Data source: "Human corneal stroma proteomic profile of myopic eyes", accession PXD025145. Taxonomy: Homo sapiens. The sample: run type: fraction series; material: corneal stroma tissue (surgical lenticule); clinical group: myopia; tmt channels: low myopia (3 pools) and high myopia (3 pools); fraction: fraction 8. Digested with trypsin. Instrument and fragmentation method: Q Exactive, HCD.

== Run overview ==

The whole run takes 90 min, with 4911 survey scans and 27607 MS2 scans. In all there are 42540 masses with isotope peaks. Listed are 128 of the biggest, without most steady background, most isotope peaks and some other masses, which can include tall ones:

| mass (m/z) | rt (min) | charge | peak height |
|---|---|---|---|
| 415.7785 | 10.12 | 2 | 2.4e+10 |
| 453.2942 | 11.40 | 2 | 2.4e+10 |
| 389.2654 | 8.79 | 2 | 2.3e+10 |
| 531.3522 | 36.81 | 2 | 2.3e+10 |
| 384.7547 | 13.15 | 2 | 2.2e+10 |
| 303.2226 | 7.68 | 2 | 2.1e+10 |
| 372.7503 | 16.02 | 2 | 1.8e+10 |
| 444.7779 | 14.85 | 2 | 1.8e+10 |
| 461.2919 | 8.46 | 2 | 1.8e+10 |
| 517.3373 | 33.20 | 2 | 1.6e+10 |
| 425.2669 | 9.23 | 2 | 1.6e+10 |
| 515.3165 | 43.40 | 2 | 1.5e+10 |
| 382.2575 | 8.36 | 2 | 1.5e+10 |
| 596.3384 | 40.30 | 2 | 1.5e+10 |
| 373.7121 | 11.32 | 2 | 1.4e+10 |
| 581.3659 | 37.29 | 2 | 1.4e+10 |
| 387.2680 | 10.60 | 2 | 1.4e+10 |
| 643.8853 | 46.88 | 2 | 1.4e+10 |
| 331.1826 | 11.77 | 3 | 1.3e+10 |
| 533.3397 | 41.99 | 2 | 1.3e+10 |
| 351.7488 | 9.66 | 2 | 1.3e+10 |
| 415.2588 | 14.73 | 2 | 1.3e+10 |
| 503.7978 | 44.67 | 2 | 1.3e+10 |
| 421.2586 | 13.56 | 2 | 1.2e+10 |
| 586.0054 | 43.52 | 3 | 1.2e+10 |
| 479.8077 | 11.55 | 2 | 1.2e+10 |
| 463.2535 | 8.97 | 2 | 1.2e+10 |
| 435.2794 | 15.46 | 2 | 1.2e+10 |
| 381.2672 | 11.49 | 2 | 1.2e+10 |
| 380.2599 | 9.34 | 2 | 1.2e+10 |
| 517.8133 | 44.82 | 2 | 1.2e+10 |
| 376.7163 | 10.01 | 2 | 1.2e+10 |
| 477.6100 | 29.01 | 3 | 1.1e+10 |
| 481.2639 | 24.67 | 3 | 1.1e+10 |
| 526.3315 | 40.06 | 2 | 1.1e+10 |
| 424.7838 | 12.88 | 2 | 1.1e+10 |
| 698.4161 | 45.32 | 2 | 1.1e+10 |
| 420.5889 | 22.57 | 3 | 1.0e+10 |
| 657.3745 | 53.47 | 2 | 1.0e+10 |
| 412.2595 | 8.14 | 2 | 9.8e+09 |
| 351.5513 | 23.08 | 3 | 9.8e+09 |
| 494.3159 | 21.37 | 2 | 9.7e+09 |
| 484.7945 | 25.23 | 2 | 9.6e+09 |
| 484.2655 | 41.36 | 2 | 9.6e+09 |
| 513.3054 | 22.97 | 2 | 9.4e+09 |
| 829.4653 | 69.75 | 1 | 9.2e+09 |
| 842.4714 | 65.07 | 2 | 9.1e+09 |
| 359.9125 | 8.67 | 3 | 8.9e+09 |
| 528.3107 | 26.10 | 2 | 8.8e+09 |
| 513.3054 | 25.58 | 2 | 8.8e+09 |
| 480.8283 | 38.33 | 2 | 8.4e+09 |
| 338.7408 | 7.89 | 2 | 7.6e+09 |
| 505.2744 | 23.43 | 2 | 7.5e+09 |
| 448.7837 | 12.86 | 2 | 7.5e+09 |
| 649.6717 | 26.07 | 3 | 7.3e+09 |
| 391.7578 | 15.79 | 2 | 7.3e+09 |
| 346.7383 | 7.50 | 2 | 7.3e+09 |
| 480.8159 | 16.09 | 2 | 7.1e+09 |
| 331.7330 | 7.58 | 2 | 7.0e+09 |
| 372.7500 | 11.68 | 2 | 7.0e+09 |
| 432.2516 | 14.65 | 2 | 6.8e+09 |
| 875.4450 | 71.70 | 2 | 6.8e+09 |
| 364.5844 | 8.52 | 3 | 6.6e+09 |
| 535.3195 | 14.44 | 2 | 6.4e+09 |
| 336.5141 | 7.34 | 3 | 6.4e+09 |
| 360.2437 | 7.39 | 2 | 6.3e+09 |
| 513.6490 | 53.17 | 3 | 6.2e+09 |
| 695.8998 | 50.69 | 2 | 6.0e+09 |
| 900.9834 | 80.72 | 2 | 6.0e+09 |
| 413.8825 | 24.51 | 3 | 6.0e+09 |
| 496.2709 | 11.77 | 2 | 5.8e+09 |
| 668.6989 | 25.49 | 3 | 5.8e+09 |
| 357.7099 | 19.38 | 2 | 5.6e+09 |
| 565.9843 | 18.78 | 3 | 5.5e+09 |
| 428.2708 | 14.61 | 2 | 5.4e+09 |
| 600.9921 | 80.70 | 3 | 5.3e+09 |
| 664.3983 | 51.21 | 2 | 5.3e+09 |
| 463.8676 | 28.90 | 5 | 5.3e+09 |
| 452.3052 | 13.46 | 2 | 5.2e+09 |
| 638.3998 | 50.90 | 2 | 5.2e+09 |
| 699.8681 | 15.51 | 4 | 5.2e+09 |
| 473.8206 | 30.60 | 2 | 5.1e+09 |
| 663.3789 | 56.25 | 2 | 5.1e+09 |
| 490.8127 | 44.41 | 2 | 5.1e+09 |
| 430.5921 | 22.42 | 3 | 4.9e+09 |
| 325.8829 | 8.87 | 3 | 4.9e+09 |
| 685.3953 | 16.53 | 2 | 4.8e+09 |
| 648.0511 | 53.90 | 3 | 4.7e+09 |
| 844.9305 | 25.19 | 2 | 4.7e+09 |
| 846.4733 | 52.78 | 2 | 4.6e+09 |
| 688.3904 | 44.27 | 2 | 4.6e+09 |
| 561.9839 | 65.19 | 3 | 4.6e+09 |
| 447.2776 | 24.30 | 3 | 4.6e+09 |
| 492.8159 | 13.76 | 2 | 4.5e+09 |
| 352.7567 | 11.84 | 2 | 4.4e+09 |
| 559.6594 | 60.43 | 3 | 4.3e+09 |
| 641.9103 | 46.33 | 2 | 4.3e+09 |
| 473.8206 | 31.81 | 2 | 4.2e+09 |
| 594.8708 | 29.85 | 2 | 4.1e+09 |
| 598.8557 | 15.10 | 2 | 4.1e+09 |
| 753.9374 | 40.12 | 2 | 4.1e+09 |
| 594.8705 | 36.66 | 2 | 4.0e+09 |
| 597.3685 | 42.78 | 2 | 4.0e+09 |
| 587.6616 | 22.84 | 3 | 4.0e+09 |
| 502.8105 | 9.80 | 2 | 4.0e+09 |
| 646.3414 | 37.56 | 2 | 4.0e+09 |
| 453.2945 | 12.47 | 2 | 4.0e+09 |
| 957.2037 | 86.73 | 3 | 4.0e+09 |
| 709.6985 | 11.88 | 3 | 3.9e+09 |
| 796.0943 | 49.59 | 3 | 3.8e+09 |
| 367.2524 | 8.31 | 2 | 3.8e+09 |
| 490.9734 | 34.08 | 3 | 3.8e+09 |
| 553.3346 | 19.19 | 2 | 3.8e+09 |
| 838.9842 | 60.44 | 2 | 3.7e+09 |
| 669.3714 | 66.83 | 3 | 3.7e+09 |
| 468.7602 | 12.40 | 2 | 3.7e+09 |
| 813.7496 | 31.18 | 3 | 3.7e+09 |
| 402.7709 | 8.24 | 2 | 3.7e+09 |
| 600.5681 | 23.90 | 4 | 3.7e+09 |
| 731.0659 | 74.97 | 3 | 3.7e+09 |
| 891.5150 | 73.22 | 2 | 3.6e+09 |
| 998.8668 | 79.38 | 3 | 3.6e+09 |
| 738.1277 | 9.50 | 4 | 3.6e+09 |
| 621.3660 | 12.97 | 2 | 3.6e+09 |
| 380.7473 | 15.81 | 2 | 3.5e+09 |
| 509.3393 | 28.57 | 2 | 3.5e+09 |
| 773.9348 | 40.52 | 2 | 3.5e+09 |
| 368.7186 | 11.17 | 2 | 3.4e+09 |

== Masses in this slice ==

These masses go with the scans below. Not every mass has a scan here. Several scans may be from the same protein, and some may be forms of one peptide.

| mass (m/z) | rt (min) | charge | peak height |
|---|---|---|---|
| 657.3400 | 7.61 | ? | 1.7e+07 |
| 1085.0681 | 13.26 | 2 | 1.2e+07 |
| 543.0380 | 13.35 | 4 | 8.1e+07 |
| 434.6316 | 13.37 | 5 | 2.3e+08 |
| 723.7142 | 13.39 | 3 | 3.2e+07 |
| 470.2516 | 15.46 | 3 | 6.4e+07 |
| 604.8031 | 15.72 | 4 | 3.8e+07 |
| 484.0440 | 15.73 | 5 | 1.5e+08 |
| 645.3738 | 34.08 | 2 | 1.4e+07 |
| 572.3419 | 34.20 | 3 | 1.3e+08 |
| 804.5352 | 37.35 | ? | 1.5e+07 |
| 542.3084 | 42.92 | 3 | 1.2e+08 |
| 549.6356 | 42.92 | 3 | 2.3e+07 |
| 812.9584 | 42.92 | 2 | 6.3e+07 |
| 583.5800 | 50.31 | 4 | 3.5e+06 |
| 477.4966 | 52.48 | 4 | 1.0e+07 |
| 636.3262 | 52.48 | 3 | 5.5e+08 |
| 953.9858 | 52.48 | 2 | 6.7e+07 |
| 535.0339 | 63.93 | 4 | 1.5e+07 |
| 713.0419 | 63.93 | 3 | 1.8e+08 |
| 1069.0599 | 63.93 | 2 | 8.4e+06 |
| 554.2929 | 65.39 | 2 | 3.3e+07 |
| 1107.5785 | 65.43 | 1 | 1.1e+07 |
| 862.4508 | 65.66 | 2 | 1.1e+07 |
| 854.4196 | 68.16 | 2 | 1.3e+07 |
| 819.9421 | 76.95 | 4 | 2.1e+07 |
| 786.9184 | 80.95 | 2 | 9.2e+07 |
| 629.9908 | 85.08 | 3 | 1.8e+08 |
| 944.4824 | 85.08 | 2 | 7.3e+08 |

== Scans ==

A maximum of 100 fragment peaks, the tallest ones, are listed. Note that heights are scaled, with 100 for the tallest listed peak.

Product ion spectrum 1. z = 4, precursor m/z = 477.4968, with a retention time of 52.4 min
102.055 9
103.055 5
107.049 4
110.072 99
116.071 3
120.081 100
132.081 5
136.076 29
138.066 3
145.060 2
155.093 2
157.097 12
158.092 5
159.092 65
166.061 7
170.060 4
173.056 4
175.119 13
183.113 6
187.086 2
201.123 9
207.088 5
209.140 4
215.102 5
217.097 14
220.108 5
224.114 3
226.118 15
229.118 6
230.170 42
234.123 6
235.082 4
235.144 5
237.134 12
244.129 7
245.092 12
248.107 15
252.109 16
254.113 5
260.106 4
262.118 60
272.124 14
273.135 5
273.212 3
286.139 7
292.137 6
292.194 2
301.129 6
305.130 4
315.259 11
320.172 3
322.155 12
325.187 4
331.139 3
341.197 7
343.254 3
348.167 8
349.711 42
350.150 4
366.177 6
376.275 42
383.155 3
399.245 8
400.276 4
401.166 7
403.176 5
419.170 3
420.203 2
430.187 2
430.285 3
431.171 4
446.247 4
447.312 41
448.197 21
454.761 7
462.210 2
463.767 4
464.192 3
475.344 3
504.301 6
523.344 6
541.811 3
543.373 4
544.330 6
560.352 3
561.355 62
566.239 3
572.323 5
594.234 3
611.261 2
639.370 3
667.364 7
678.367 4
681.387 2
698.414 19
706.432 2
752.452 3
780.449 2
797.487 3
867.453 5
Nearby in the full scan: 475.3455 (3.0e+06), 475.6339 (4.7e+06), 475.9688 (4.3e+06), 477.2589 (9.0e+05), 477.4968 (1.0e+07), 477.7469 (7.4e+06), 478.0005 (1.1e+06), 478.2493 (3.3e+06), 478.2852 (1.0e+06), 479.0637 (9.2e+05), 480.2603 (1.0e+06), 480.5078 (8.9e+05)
Fragment assignments:
102.055: E immonium
110.072: H immonium
120.081: F immonium
136.076: Y immonium
145.060: int(DG-CO)
157.097: int(GV)
159.092: W immonium
173.056: int(DG)
201.123: int(VE-CO)
209.140: int(VH-CO)
215.102: int(VD)
224.114: int(HN-CO)
229.118: int(VE)
230.170: intact tag
234.123: a2+
237.134: int(VH)
245.092: b2-NH3+
252.109: int(HN)
262.118: b2+
272.124: int(VDG)
273.135: int(NW-CO)
286.139: int(GVE)
301.129: int(NW)
322.155: int(WY-CO)
341.197: y4-NH3++
348.167: int(EVH-H2O)
349.711: y4++
350.150: int(WY)
366.177: int(EVH)
376.275: y1+
399.245: y5++
401.166: int(DGVE)
420.203: a3+
430.187: b3-H2O+
430.285: y2-NH3+
431.171: b3-NH3+
447.312: y2+
448.197: b3+
454.761: y6-H2O++
463.767: y6++
464.192: int(NWY)
541.811: y8++
544.330: y3-NH3+
561.355: y3+
594.234: b4-NH3+
611.261: b4+
681.387: y4-NH3+
698.414: y4+
780.449: y5-NH3+
797.487: y5+
Potential peptides:
1) FNWYVDGVEVHNAK[+229.1629] - 99%
Source protein: Immunoglobulin gamma-1 heavy chain (P0DOX5) (or a close relative)

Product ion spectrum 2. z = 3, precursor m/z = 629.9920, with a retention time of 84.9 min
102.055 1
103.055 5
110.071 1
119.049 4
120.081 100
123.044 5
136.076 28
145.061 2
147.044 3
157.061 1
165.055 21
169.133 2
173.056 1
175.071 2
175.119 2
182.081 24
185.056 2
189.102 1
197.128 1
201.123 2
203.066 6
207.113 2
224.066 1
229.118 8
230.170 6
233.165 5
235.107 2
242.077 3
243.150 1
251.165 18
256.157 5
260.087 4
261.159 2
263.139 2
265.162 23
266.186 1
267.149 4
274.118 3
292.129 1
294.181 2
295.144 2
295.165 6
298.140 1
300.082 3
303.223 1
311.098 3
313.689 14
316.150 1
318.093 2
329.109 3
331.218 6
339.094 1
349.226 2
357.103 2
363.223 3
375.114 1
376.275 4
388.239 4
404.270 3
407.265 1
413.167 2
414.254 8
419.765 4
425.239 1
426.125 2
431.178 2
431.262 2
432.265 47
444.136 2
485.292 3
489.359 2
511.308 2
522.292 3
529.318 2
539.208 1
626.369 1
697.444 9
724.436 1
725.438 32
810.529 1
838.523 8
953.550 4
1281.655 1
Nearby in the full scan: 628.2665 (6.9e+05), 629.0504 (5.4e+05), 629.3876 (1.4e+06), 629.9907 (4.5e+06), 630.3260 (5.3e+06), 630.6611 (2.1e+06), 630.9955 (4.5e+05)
Fragment assignments:
120.081: F immonium
136.076: Y immonium
145.061: int(GS)
169.133: int(PV-CO)
173.056: int(DG)
175.071: int(DS-CO)
182.081: y1+
185.056: int(DS-H2O)
197.128: int(PV)
201.123: int(LD-CO)
203.066: int(DS)
207.113: int(SF-CO)
229.118: int(LD)
230.170: intact tag
233.165: int(FL-CO)
235.107: int(SF)
242.077: int(SDG-H2O)
260.087: int(SDG)
261.159: int(FL)
267.149: int(FF-CO)
274.118: int(GSF-H2O)
292.129: int(GSF)
294.181: int(PPV)
295.144: int(FF)
295.165: y2+
298.140: int(LDS-H2O)
300.082: int(DSD-H2O)
303.223: a1+
316.150: int(LDS)
318.093: int(DSD)
331.218: b1+
375.114: int(DSDG)
404.270: a2+
407.265: int(PPVL)
414.254: b2-H2O+
425.239: int(PVLD)
431.178: int(LDSD)
432.265: b2+
511.308: b3-H2O+
522.292: int(PPVLD)
529.318: b3+
626.369: b4+
697.444: a5+
725.438: b5+
810.529: a6+
838.523: b6+
953.550: b7+
1281.655: b11-H2O+
Potential peptides:
1) [+229.1629]-TTPPVLDSDGSFFLY - 99%
Source protein: Immunoglobulin gamma-1 heavy chain (P0DOX5) (or a close relative)

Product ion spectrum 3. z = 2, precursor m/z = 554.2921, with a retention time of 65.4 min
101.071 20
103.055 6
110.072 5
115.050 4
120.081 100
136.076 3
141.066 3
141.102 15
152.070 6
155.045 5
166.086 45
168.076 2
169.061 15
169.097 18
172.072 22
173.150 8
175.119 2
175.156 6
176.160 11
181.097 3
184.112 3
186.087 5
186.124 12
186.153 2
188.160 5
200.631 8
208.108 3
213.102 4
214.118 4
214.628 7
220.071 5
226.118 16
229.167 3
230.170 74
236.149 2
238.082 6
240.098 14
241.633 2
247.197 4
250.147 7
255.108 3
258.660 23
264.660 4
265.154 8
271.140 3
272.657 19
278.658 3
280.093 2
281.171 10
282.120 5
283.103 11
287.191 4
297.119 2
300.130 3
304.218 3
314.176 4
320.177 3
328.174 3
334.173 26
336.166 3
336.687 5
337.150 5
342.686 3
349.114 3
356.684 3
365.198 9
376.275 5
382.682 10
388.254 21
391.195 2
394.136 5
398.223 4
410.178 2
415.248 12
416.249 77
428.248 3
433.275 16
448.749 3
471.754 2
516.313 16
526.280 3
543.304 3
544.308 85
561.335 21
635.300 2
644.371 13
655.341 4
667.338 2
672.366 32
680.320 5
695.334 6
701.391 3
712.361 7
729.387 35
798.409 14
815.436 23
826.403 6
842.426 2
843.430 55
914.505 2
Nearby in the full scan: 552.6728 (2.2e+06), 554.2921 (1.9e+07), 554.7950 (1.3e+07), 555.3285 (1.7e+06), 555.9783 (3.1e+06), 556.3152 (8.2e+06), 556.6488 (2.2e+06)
Fragment assignments:
101.071: Q immonium
120.081: F immonium
166.086: y1+
172.072: int(GN)
186.087: int(QG)
186.124: int(NV-CO)
214.118: int(NV)
230.170: intact tag
265.154: y2+
271.140: int(GNV)
300.130: int(QGN)
388.254: a1+
416.249: b1+
516.313: a2+
544.308: b2+
644.371: a3+
655.341: b3-NH3+
672.366: b3+
701.391: a4+
712.361: b4-NH3+
729.387: b4+
815.436: a5+
826.403: b5-NH3+
843.430: b5+
Potential peptides:
1) [+229.1629]-WQQGNVF - 98%
Source protein: Immunoglobulin gamma-1 heavy chain (P0DOX5) (or a close relative)

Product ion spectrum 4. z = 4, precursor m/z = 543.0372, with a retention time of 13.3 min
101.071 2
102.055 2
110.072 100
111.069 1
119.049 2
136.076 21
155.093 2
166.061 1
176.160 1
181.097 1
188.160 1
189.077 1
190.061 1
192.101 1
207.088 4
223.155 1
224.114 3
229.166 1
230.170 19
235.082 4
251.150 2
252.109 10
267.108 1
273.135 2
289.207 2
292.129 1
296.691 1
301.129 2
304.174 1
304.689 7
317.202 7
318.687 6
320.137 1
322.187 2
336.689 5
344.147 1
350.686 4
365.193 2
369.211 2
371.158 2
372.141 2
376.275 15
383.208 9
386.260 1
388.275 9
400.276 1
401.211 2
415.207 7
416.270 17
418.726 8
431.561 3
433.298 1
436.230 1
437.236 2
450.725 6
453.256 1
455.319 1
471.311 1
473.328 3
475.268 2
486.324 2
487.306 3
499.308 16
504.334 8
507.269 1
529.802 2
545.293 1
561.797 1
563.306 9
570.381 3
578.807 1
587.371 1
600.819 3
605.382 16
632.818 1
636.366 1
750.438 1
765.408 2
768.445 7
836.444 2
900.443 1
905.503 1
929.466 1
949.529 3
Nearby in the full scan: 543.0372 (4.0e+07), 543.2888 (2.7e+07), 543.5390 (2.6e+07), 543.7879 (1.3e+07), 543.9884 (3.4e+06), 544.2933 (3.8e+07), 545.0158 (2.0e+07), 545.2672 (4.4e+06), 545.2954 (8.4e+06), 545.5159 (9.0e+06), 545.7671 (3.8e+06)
Fragment assignments:
101.071: Q immonium
102.055: E immonium
110.072: H immonium
136.076: Y immonium
223.155: int(LH-CO)
224.114: int(HN-CO)
230.170: intact tag
251.150: int(LH)
252.109: int(HN)
267.108: int(HE)
273.135: int(HY-CO)
289.207: a1+
301.129: int(HY)
317.202: b1+
322.187: int(ALH)
350.686: b4++
365.193: int(LHN)
376.275: y1+
388.275: a2+
415.207: b5++
416.270: b2+
436.230: int(ALHN)
450.725: b6++
453.256: y5++
486.324: y2-H2O+
487.306: y2-NH3+
499.308: b3-CH4SO+
504.334: y2+
507.269: b7++
545.293: b3-H2O+
563.306: b3+
578.807: y7++
587.371: y3-H2O+
605.382: y3+
632.818: b9++
636.366: b4-CH4SO+
750.438: y4-H2O+
765.408: b5-CH4SO+
768.445: y4+
836.444: b6-CH4SO+
900.443: b6+
905.503: y5+
949.529: b7-CH4SO+
Potential peptides:
1) [+229.1629]-SVM[+15.9949]HEALHNHYTQK[+229.1629] - 99%
Source protein: Immunoglobulin gamma-1 heavy chain (P0DOX5) (or a close relative)

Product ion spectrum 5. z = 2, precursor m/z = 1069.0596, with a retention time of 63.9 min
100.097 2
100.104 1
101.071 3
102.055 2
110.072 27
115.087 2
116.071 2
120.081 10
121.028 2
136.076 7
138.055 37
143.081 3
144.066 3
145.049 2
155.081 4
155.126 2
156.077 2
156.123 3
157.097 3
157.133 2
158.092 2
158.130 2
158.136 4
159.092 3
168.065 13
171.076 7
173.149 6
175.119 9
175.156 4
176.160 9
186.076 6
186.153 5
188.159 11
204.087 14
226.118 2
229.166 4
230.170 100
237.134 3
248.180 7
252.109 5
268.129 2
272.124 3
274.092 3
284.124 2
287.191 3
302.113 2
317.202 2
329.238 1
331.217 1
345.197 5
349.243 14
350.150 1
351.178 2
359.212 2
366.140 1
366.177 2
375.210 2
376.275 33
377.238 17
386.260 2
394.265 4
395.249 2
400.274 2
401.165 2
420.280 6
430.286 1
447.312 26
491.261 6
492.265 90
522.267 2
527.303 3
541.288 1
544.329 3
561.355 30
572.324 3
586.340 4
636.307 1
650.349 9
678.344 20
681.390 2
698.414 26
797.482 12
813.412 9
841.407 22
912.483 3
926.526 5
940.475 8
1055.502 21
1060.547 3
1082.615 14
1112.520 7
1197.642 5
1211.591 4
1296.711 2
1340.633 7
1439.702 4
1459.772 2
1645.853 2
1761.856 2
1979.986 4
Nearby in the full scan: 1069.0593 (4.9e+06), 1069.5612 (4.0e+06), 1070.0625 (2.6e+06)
Against scan 1, the neutral mass is about 230.15 Da heavier. Shared peaks include that scan's y1+, y2+, y3+, y4+ and y5+. Moved by the same mass: scan 1's b2+ to 492.265, b3+ to 678.344, b4+ to 841.407.
Fragment assignments:
102.055: E immonium
110.072: H immonium
120.081: F immonium
136.076: Y immonium
157.097: int(GV)
159.092: W immonium
230.170: intact tag
237.134: int(VH)
252.109: int(HN)
272.124: int(VDG)
302.113: int(N[+0.9840]W)
349.243: a1+
350.150: int(WY)
351.178: int(VHN)
366.177: int(EVH)
376.275: y1+
377.238: b1+
401.165: int(DGVE)
430.286: y2-NH3+
447.312: y2+
492.265: b2+
544.329: y3-NH3+
561.355: y3+
650.349: a3+
678.344: b3+
681.390: y4-NH3+
698.414: y4+
797.482: y5+
813.412: a4+
841.407: b4+
912.483: a5+
926.526: y6+
940.475: b5+
1055.502: b6+
1060.547: parent-NH3++
1082.615: y8+
1112.520: b7+
1197.642: y9+
1211.591: b8+
1296.711: y10+
1340.633: b9+
1439.702: b10+
1459.772: y11+
1645.853: y12+
1761.856: b13+
Potential peptides:
1) [+229.1629]-FN[+0.9840]WYVDGVEVHNAK[+229.1629] - 99%
Source protein: Immunoglobulin gamma-1 heavy chain (P0DOX5) (or a close relative)

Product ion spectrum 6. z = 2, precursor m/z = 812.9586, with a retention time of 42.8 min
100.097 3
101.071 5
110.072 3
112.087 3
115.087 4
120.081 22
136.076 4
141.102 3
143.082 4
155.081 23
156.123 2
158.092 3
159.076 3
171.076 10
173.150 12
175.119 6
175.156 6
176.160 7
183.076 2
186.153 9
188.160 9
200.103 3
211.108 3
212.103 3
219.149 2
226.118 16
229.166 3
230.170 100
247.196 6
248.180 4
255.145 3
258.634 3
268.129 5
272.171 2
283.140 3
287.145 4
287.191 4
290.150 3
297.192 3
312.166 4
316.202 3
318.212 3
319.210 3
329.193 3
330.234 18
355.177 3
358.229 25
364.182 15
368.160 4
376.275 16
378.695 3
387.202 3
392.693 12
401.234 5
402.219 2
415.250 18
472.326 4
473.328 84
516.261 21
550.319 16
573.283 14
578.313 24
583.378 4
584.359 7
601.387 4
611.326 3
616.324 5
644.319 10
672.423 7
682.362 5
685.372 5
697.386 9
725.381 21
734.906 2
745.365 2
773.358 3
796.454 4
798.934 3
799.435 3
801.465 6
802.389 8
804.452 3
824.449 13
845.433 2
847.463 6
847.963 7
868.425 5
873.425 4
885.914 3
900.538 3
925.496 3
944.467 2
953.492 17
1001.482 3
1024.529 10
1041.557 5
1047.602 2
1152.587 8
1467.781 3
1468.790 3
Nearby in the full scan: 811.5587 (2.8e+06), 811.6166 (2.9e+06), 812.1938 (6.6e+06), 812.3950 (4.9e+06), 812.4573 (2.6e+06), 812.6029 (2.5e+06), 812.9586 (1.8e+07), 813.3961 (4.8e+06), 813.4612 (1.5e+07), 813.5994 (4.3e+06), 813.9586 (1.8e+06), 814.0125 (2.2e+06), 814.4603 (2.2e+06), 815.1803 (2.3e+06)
Fragment assignments:
101.071: Q immonium
120.081: F immonium
136.076: Y immonium
200.103: int(AQ)
226.118: int(QP)
230.170: intact tag
330.234: a1+
358.229: b1+
368.160: int(GYF)
376.275: y1+
401.234: y5++
415.250: b2+
473.328: y2+
550.319: a3+
578.313: b3+
583.378: y3-H2O+
584.359: y3-NH3+
601.387: y3+
672.423: y4+
697.386: a4+
725.381: b4+
796.454: a5+
801.465: y5+
804.452: parent-NH3++
824.449: b5+
900.538: y6+
925.496: a6+
953.492: b6+
1024.529: b7+
1047.602: y7+
1152.587: b8+
Potential peptides:
1) [+229.1629]-QGYFVEAQPK[+229.1629] - 99%
Source protein: Serum amyloid P-component (APCS, P02743)

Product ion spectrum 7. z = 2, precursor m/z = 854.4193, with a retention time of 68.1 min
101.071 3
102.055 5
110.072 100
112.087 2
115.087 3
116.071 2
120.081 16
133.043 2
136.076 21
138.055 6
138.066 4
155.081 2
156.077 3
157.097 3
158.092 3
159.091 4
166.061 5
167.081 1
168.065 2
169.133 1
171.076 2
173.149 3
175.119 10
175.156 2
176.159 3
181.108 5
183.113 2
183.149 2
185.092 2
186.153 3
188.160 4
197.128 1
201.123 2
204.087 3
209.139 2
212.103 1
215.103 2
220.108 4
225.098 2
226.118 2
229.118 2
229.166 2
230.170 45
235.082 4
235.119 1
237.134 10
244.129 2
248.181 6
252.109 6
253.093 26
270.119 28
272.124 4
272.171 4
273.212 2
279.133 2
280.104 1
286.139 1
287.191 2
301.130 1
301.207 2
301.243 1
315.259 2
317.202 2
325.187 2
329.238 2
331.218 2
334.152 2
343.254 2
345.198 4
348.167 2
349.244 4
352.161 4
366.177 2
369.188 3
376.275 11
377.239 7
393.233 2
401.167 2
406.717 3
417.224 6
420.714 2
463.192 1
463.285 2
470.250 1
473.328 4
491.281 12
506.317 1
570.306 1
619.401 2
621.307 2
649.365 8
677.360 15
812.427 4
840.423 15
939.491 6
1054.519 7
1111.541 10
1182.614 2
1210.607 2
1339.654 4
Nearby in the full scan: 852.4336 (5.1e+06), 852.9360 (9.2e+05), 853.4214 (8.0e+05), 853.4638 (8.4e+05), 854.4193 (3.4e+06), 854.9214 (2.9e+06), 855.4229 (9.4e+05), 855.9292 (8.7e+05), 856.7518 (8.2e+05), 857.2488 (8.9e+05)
Fragment assignments:
102.055: E immonium
110.072: H immonium
120.081: F immonium
136.076: Y immonium
157.097: int(GV)
159.091: W immonium
201.123: int(VE-CO)
209.139: int(VH-CO)
215.103: int(VD)
229.118: int(VE)
230.170: intact tag
237.134: int(VH)
252.109: y2-H2O+
253.093: y2-NH3+
270.119: y2+
272.124: int(VDG)
286.139: int(GVE)
301.130: int(NW)
348.167: int(EVH-H2O)
349.244: a1+
352.161: y3-NH3+
366.177: int(EVH)
369.188: y3+
377.239: b1+
401.167: int(DGVE)
463.285: a2+
491.281: b2+
649.365: a3+
677.360: b3+
812.427: a4+
840.423: b4+
939.491: b5+
1054.519: b6+
1111.541: b7+
1182.614: a8+
1210.607: b8+
1339.654: b9+
Potential peptides:
1) [+229.1629]-FNWYVDGVEVHN - 99%
Source protein: Immunoglobulin gamma-1 heavy chain (P0DOX5) (or a close relative)

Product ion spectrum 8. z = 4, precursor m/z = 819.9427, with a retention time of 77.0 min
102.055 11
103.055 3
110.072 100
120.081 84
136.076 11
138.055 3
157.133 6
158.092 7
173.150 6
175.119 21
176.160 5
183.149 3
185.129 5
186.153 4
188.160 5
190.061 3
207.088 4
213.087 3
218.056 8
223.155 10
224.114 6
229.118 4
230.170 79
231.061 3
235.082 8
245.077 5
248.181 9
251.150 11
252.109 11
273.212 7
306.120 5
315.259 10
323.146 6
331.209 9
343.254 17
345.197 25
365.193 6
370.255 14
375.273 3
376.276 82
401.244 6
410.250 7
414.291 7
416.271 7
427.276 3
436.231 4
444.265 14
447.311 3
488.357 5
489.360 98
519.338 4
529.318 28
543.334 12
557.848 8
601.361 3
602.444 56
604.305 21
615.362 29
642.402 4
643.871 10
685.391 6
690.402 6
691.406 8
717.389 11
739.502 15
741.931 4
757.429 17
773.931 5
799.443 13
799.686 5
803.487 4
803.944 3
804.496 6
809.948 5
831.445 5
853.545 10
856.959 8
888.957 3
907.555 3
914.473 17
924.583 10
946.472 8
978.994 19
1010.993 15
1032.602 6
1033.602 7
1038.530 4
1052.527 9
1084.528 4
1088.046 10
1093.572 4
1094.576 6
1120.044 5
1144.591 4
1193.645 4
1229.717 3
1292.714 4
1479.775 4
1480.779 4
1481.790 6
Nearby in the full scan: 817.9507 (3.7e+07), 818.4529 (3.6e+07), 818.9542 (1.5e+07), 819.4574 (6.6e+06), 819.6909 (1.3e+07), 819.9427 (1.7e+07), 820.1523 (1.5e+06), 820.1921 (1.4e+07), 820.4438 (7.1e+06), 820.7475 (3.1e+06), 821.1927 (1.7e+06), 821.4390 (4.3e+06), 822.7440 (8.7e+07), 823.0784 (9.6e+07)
Fragment assignments:
102.055: E immonium
110.072: H immonium
120.081: F immonium
157.133: int(AL-CO)
185.129: int(AL)
223.155: int(HL-CO)
224.114: int(NH-CO)
229.118: int(DI)
230.170: intact tag
231.061: int(DD)
245.077: int(DE)
251.150: int(HL)
252.109: int(NH)
315.259: a1+
323.146: int(ANH)
343.254: b1+
365.193: int(NHL)
370.255: y4++
376.276: y1+
414.291: b2+
427.276: y5++
436.231: int(LANH)
489.360: y2+
519.338: y7++
529.318: b3+
557.848: b6++
602.444: y3+
615.362: b7++
642.402: b4+
643.871: b8++
717.389: b9++
739.502: y4+
757.429: b5+
773.931: b10++
831.445: b11++
853.545: y5+
888.957: b12++
907.555: y6-NH3+
924.583: y6+
946.472: b13++
1010.993: b14++
1084.528: b15++
1120.044: b16++
1229.717: b7+
Potential peptides:
1) [+229.1629]-LADIDK[+229.1629]DGM[+15.9949]LDDDEFALANHLIK[+229.1629] at M+1 - 99%
Source protein: EH domain-containing protein 3 (EHD3, Q9NZN3)

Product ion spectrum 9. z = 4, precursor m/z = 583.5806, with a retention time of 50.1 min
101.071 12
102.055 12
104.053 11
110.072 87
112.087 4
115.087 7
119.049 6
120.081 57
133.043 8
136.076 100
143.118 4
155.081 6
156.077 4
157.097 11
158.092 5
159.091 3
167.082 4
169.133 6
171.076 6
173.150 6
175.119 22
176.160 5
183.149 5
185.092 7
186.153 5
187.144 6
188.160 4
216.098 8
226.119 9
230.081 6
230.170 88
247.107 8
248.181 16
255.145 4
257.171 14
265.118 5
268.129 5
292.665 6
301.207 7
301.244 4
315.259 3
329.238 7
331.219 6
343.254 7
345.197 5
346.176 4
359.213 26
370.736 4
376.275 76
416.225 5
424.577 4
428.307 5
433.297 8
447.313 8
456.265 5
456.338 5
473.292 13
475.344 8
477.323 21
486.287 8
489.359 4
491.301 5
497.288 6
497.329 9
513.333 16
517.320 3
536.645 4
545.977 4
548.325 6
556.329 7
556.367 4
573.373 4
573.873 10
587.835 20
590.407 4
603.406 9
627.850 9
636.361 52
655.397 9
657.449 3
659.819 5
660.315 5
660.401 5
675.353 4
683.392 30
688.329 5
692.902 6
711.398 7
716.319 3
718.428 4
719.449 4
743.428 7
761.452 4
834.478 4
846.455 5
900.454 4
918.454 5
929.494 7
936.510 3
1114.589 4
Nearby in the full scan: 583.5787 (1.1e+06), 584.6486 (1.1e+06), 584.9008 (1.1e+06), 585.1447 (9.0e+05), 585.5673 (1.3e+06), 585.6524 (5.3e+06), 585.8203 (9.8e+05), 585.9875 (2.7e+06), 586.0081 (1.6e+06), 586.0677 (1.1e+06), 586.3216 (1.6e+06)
Fragment assignments:
101.071: Q immonium
102.055: E immonium
112.087: R-NH3 immonium
136.076: Y immonium
230.170: intact tag
331.219: a1+
359.213: b1+
376.275: y1+
424.577: y9+++
456.265: b2+
477.323: y2+
556.329: a3+
587.835: y8++
590.407: y3+
627.850: y9-NH3++
636.361: y9++
655.397: a4+
683.392: b4+
692.902: y10++
719.449: y4+
743.428: y11++
834.478: y5+
846.455: b5+
929.494: b6-H2O+
Potential peptides:
1) [+229.1629]-EPQVYTLPPSRDELTK[+229.1629] - 99%
Source protein: Immunoglobulin gamma-1 heavy chain (P0DOX5) (or a close relative)

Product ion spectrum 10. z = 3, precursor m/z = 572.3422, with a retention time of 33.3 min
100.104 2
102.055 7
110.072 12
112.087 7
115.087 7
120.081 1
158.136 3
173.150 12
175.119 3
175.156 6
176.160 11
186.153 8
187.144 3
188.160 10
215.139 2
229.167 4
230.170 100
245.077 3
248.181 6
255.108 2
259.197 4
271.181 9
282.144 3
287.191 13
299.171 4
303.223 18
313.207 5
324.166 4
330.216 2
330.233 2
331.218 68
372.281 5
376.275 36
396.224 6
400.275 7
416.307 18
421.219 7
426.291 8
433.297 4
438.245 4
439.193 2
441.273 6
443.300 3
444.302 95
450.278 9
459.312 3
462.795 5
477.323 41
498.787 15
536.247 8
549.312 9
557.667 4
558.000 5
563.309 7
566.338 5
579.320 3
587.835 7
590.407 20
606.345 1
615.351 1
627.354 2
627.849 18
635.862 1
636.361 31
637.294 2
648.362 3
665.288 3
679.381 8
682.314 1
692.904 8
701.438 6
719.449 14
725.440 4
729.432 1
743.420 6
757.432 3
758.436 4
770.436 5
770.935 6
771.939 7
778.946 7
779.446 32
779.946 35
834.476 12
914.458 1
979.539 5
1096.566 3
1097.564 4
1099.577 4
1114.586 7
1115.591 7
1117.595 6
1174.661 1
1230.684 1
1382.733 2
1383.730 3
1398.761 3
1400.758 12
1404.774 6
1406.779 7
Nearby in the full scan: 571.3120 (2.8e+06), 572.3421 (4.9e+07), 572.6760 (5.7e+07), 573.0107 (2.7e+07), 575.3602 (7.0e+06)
Against scan 9, this peptide measures about 616.29 Da lighter. Shared peaks include that scan's y1+, y2+, y3+, y4+, y5+, y8++, y9++ and y10++.
Fragment assignments:
102.055: E immonium
112.087: R-NH3 immonium
187.144: int(LT-CO)
215.139: int(LT)
230.170: intact tag
245.077: int(DE)
282.144: int(PPS)
287.191: y3-NH3++
303.223: a1+
331.218: b1+
376.275: y1+
416.307: a2+
426.291: b2-H2O+
438.245: int(PPSR)
441.273: b6++
444.302: b2+
459.312: y2-H2O+
477.323: y2+
498.787: b7++
563.309: b8++
566.338: parent-H2O+++
579.320: y8-NH3++
587.835: y8++
590.407: y3+
627.354: y9-H2O++
627.849: y9-NH3++
636.361: y9++
682.314: int(PPSRDE)
692.904: y10++
701.438: y4-H2O+
719.449: y4+
725.440: b5+
834.476: y5+
979.539: b7-NH3+
1174.661: y8+
Potential peptides:
1) [+229.1629]-TLPPSRDELTK[+229.1629] - 99%
Source protein: Immunoglobulin gamma-1 heavy chain (P0DOX5) (or a close relative)

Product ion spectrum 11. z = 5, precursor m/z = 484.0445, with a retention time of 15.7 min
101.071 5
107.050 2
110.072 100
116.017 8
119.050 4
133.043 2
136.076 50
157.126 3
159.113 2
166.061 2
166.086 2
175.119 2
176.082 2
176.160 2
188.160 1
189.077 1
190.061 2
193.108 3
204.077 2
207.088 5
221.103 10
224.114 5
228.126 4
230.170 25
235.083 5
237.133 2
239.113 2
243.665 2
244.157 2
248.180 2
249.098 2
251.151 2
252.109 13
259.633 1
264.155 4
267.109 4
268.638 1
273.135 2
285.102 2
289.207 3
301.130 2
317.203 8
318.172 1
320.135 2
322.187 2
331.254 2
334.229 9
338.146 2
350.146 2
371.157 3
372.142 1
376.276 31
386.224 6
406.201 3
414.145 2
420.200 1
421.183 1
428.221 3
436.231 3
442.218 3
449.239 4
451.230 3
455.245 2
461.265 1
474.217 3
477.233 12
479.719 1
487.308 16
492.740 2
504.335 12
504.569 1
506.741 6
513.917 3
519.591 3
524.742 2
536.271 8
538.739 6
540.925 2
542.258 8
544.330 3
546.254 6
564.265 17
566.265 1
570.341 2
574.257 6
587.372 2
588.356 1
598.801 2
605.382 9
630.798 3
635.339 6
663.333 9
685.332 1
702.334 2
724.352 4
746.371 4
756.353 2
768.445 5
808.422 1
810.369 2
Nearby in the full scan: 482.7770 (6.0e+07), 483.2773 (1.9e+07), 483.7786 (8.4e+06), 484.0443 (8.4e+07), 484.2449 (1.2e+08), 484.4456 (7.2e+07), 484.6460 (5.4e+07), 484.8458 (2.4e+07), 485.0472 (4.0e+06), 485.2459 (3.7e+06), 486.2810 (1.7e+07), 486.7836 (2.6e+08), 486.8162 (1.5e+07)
Against scan 4, the neutral mass is about 247.07 Da heavier. Recurring here: that scan's b1+, y1+, y2+, y3+ and y4+. Shifted by that mass, divided by the ion's charge: scan 4's b2+ to 663.333 (b4+ here), b3+ to 810.369 (b5+ here), b4++ to 474.217 (b6++ here), b5++ to 538.739 (b7++ here), b6++ to 574.257 (b8++ here).
Fragment assignments:
101.071: Q immonium
110.072: H immonium
133.043: C(cam) immonium
136.076: Y immonium
224.114: int(HN-CO)
230.170: intact tag
239.113: int(HE-CO)
244.157: y2-NH3++
249.098: int(HE-H2O)
251.151: int(LH)
252.109: int(HN)
267.109: int(HE)
273.135: int(HY-CO)
285.102: int(M[+15.9949]H)
289.207: a1+
301.130: int(HY)
317.203: b1+
320.135: int(HEA-H2O)
322.187: int(ALH)
338.146: int(HEA)
376.276: y1+
414.145: int(M[+15.9949]HE)
436.231: int(ALHN)
449.239: a2+
451.230: int(HEAL)
474.217: b6++
477.233: b2+
487.308: y2-NH3+
504.335: y2+
504.569: b11+++
538.739: b7++
546.254: b3-H2O+
564.265: b3+
574.257: b8++
587.372: y3-H2O+
588.356: y3-NH3+
605.382: y3+
630.798: b9++
635.339: a4+
663.333: b4+
746.371: b5-CH4SO+
756.353: b11++
768.445: y4+
810.369: b5+
Potential peptides:
1) [+229.1629]-SC[+57.0215]SVM[+15.9949]HEALHNHYTQK[+229.1629] - 98%
Source protein: Immunoglobulin gamma-1 heavy chain (P0DOX5) (or a close relative)

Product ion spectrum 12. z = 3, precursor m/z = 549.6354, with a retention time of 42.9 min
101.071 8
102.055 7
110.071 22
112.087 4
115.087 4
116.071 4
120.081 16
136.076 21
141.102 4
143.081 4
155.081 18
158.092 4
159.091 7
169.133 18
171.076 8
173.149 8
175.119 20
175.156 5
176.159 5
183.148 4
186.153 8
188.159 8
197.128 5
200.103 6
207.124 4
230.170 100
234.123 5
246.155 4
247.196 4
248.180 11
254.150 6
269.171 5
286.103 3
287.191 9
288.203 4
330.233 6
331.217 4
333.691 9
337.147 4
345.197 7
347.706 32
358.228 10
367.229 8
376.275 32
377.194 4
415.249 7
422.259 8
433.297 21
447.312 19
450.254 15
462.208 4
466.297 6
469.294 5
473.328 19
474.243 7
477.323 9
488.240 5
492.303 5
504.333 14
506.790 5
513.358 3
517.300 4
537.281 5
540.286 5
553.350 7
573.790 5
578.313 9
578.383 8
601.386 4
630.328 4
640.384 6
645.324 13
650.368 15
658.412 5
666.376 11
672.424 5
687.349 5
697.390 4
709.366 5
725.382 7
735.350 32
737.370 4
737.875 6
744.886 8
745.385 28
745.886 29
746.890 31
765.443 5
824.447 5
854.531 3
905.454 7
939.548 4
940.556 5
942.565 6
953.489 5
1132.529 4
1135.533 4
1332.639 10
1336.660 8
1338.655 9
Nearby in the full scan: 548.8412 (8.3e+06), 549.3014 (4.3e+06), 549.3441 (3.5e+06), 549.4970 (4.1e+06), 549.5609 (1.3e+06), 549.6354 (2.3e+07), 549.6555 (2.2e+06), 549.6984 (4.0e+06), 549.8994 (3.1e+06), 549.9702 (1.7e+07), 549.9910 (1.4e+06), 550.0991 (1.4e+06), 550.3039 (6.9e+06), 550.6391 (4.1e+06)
Fragment assignments:
101.071: Q immonium
120.081: F immonium
136.076: Y immonium
230.170: intact tag
330.233: a1+
358.228: b1+
376.275: y1+
415.249: b2+
473.328: y2+
578.313: b3+
601.386: y3+
672.424: y4+
697.390: a4+
725.382: b4+
824.447: b5+
Potential peptides:
1) [+229.1629]-QGYFVEAQPK[+229.1629] with a sodium ion in place of a proton (+21.982 Da); the site is not settled - 40%
2) something else - 60%
Source protein: Serum amyloid P-component (APCS, P02743), if the peptide is right

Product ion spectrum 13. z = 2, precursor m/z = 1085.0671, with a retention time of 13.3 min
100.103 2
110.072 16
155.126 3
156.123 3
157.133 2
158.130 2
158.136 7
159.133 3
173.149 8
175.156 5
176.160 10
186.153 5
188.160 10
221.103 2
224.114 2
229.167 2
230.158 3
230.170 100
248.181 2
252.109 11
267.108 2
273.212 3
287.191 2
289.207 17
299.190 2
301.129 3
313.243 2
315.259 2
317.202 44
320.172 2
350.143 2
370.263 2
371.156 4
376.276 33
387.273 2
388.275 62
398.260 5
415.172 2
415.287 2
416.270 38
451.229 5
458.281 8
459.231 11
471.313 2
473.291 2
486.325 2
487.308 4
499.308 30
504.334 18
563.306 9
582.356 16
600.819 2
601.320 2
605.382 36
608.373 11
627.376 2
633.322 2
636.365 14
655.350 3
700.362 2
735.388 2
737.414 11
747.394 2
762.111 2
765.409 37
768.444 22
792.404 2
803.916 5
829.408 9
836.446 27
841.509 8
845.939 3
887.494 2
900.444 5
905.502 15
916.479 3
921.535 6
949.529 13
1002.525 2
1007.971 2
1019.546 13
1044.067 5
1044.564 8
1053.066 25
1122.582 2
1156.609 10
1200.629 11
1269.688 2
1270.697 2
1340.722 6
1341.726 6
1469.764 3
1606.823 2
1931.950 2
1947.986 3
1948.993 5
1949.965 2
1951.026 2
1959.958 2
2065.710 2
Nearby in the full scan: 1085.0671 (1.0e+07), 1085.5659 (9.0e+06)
The same neutral mass as scan 4, at another charge and at about the same time. The peaks in common include that scan's b2+, b3+, b6+, y1+, y2+, y3+, y4+ and y5+.
Fragment assignments:
110.072: H immonium
224.114: int(HN-CO)
230.170: intact tag
252.109: int(HN)
267.108: int(HE)
289.207: a1+
301.129: int(HY)
317.202: b1+
376.276: y1+
388.275: a2+
398.260: b2-H2O+
415.172: int(NHY)
416.270: b2+
451.229: int(HEAL)
486.325: y2-H2O+
487.308: y2-NH3+
499.308: b3-CH4SO+
504.334: y2+
563.306: b3+
605.382: y3+
636.365: b4-CH4SO+
700.362: b4+
735.388: y10++
765.409: b5-CH4SO+
768.444: y4+
803.916: y11++
829.408: b5+
836.446: b6-CH4SO+
887.494: y5-H2O+
900.444: b6+
905.502: y5+
949.529: b7-CH4SO+
1002.525: y6-NH3+
1019.546: y6+
1053.066: parent-CH4SO++
1156.609: y7+
1200.629: b9-CH4SO+
1269.688: y8+
1270.697: y8+ isotope
1340.722: y9+
1341.726: y9+ isotope
1469.764: y10+
1606.823: y11+
Potential peptides:
1) [+229.1629]-SVM[+15.9949]HEALHNHYTQK[+229.1629] - 99%
Source protein: Immunoglobulin gamma-1 heavy chain (P0DOX5) (or a close relative)

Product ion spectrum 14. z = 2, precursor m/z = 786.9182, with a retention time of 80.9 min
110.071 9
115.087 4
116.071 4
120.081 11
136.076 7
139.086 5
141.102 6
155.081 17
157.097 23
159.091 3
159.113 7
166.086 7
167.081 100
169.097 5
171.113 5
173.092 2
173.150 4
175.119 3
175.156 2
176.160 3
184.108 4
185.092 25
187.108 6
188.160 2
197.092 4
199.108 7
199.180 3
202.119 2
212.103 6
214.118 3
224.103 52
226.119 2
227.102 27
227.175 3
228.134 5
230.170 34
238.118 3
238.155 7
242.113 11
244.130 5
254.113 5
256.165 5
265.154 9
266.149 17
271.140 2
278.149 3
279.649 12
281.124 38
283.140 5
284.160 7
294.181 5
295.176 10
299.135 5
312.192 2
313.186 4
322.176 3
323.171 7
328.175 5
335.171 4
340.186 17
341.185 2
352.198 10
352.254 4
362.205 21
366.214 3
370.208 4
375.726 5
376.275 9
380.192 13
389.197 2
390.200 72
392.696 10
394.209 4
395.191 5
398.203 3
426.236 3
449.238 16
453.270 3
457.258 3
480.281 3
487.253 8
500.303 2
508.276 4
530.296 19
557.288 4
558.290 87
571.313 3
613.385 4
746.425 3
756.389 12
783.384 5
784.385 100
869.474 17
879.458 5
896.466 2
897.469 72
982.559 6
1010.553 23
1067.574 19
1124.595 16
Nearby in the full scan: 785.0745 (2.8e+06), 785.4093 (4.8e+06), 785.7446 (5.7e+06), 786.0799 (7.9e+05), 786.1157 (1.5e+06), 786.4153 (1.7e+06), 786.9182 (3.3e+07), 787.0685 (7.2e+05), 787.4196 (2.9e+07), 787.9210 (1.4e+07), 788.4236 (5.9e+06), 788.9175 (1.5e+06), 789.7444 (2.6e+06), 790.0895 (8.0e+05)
Fragment assignments:
120.081: F immonium
166.086: y1+
212.103: int(GGP)
224.103: int(GPS-H2O)
228.134: int(LGG)
230.170: intact tag
242.113: int(GPS)
265.154: y2+
266.149: int(PAP)
284.160: int(PSV)
299.135: int(GGPS)
322.176: int(PEL-H2O)
340.186: int(PEL)
362.205: a1+
390.200: b1+
395.191: int(PAPE)
449.238: y4+
453.270: int(PELL)
487.253: b2+
508.276: int(PAPEL)
530.296: a3+
558.290: b3+
756.389: a5+
784.385: b5+
869.474: a6+
879.458: b6-H2O+
897.469: b6+
982.559: a7+
1010.553: b7+
1067.574: b8+
1124.595: b9+
Potential peptides:
1) [+229.1629]-C[+57.0215]PAPELLGGPSVF - 99%
Source protein: Immunoglobulin gamma-1 heavy chain (P0DOX5) (or a close relative)

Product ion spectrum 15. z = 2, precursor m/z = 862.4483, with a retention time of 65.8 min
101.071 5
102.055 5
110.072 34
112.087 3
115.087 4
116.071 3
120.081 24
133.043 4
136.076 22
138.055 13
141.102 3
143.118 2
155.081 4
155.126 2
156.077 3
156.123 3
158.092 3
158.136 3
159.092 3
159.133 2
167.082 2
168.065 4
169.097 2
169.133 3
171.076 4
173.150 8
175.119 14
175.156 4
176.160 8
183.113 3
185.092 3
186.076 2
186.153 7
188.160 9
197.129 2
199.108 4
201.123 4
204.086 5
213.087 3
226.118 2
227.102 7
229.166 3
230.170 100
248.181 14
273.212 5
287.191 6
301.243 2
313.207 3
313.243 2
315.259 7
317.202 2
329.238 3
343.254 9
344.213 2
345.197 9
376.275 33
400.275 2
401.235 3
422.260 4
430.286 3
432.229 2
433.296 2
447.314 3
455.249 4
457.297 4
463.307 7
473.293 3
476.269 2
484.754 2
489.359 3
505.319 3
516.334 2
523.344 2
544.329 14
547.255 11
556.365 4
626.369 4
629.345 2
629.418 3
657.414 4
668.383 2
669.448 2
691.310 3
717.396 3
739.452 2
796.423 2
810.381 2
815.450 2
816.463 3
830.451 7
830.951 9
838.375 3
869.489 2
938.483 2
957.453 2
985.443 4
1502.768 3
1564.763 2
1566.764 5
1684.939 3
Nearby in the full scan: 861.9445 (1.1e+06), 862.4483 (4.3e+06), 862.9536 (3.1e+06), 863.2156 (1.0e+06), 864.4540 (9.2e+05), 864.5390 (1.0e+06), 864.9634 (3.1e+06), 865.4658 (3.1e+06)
Fragment assignments:
120.081: F immonium
136.076: Y immonium
230.170: intact tag
317.202: a1+
345.197: b1+
376.275: y1+
432.229: b2+
463.307: y2+
547.255: b3+
626.369: y3+
691.310: b5+
739.452: y4+
810.381: a6+
838.375: b6+
869.489: y5-NH3+
957.453: a7+
985.443: b7+
Potential peptides:
1) [+229.1629]-DSDGSFFLYSK[+229.1629] - 99%
Source protein: Immunoglobulin gamma-1 heavy chain (P0DOX5) (or a close relative)

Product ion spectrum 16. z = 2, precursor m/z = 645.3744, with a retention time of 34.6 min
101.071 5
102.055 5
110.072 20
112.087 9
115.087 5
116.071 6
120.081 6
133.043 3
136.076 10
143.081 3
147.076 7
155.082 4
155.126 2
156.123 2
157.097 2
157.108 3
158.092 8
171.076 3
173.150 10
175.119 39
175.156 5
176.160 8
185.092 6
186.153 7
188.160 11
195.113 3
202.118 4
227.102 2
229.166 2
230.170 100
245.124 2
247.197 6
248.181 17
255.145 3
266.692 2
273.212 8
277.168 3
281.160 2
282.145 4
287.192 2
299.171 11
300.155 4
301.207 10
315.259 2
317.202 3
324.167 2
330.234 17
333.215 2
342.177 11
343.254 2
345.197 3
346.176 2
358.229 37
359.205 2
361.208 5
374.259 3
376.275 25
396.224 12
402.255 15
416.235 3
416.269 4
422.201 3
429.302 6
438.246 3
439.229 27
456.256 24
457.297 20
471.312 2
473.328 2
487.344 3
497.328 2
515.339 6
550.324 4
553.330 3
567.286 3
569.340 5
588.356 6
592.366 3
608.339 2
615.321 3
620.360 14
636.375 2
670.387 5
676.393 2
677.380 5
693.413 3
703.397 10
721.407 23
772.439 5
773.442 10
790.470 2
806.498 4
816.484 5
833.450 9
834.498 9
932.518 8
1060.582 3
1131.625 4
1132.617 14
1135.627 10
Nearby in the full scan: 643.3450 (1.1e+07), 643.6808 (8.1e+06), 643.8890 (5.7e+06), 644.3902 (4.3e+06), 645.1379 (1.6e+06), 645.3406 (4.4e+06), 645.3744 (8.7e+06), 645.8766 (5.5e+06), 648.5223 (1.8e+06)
Fragment assignments:
101.071: Q immonium
112.087: R-NH3 immonium
136.076: Y immonium
157.108: y1-H2O+
158.092: y1-NH3+
175.119: y1+
230.170: intact tag
245.124: y2-NH3+
282.145: int(PPS)
330.234: a1+
342.177: y3-NH3+
358.229: b1+
359.205: y3+
429.302: a2+
438.246: y4-H2O+
439.229: y4-NH3+
456.256: y4+
457.297: b2+
569.340: y5+
592.366: a3+
620.360: b3+
670.387: y6+
693.413: a4+
703.397: b4-H2O+
721.407: b4+
806.498: a5+
816.484: b5-H2O+
833.450: y7+
834.498: b5+
932.518: y8+
Potential peptides:
1) [+229.1629]-QVYTLPPSR - 99%
Source protein: Immunoglobulin gamma-1 heavy chain (P0DOX5) (or a close relative)

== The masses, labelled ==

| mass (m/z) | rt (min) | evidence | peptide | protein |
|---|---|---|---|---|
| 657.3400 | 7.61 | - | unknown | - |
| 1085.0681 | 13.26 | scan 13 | [+229.1629]-SVM[+15.9949]HEALHNHYTQK[+229.1629] | Immunoglobulin gamma-1 heavy chain (P0DOX5) (or a close relative) |
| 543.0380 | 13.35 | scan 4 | [+229.1629]-SVM[+15.9949]HEALHNHYTQK[+229.1629] | Immunoglobulin gamma-1 heavy chain (P0DOX5) (or a close relative) |
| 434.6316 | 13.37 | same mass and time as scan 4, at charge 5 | [+229.1629]-SVM[+15.9949]HEALHNHYTQK[+229.1629] | Immunoglobulin gamma-1 heavy chain (P0DOX5) (or a close relative) |
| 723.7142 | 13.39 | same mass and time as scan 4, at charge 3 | [+229.1629]-SVM[+15.9949]HEALHNHYTQK[+229.1629] | Immunoglobulin gamma-1 heavy chain (P0DOX5) (or a close relative) |
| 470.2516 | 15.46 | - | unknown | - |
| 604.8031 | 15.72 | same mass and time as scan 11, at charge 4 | [+229.1629]-SC[+57.0215]SVM[+15.9949]HEALHNHYTQK[+229.1629] | Immunoglobulin gamma-1 heavy chain (P0DOX5) (or a close relative) |
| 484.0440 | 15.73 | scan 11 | [+229.1629]-SC[+57.0215]SVM[+15.9949]HEALHNHYTQK[+229.1629] | Immunoglobulin gamma-1 heavy chain (P0DOX5) (or a close relative) |
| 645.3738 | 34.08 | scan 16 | [+229.1629]-QVYTLPPSR | Immunoglobulin gamma-1 heavy chain (P0DOX5) (or a close relative) |
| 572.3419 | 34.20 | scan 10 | [+229.1629]-TLPPSRDELTK[+229.1629] | Immunoglobulin gamma-1 heavy chain (P0DOX5) (or a close relative) |
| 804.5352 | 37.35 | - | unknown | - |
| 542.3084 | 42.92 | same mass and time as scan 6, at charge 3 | [+229.1629]-QGYFVEAQPK[+229.1629] | APCS |
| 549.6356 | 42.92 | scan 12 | [+229.1629]-QGYFVEAQPK[+229.1629] with a sodium ion in place of a proton (+21.982 Da) (unlocalised) (only a guess) | APCS, if the peptide is right |
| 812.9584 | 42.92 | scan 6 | [+229.1629]-QGYFVEAQPK[+229.1629] | APCS |
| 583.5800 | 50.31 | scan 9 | [+229.1629]-EPQVYTLPPSRDELTK[+229.1629] | Immunoglobulin gamma-1 heavy chain (P0DOX5) (or a close relative) |
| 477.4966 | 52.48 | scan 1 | FNWYVDGVEVHNAK[+229.1629] | Immunoglobulin gamma-1 heavy chain (P0DOX5) (or a close relative) |
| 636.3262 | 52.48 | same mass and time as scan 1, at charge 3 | FNWYVDGVEVHNAK[+229.1629] | Immunoglobulin gamma-1 heavy chain (P0DOX5) (or a close relative) |
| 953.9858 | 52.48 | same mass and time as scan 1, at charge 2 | FNWYVDGVEVHNAK[+229.1629] | Immunoglobulin gamma-1 heavy chain (P0DOX5) (or a close relative) |
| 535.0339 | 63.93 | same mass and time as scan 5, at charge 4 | [+229.1629]-FN[+0.9840]WYVDGVEVHNAK[+229.1629] | Immunoglobulin gamma-1 heavy chain (P0DOX5) (or a close relative) |
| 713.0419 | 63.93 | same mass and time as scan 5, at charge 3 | [+229.1629]-FN[+0.9840]WYVDGVEVHNAK[+229.1629] | Immunoglobulin gamma-1 heavy chain (P0DOX5) (or a close relative) |
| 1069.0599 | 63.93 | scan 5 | [+229.1629]-FN[+0.9840]WYVDGVEVHNAK[+229.1629] | Immunoglobulin gamma-1 heavy chain (P0DOX5) (or a close relative) |
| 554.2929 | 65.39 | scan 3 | [+229.1629]-WQQGNVF | Immunoglobulin gamma-1 heavy chain (P0DOX5) (or a close relative) |
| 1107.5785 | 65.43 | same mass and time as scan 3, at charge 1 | [+229.1629]-WQQGNVF | Immunoglobulin gamma-1 heavy chain (P0DOX5) (or a close relative) |
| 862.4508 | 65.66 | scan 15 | [+229.1629]-DSDGSFFLYSK[+229.1629] | Immunoglobulin gamma-1 heavy chain (P0DOX5) (or a close relative) |
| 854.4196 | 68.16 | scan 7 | [+229.1629]-FNWYVDGVEVHN | Immunoglobulin gamma-1 heavy chain (P0DOX5) (or a close relative) |
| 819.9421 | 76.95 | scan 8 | [+229.1629]-LADIDK[+229.1629]DGM[+15.9949]LDDDEFALANHLIK[+229.1629] at M+1 | EHD3 |
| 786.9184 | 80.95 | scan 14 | [+229.1629]-C[+57.0215]PAPELLGGPSVF | Immunoglobulin gamma-1 heavy chain (P0DOX5) (or a close relative) |
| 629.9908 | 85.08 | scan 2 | [+229.1629]-TTPPVLDSDGSFFLY | Immunoglobulin gamma-1 heavy chain (P0DOX5) (or a close relative) |
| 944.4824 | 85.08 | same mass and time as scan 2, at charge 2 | [+229.1629]-TTPPVLDSDGSFFLY | Immunoglobulin gamma-1 heavy chain (P0DOX5) (or a close relative) |

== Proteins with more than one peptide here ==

- Scans 1, 2, 3, 4, 5, 7, 9, 10, 11, 13, 14, 15 and 16: 11 peptides of Immunoglobulin gamma-1 heavy chain (P0DOX5). These scans cover residues 231-243, 277-290, 347-362, 395-411 and 419-441 of its 449 residues. Each could also come from a close relative.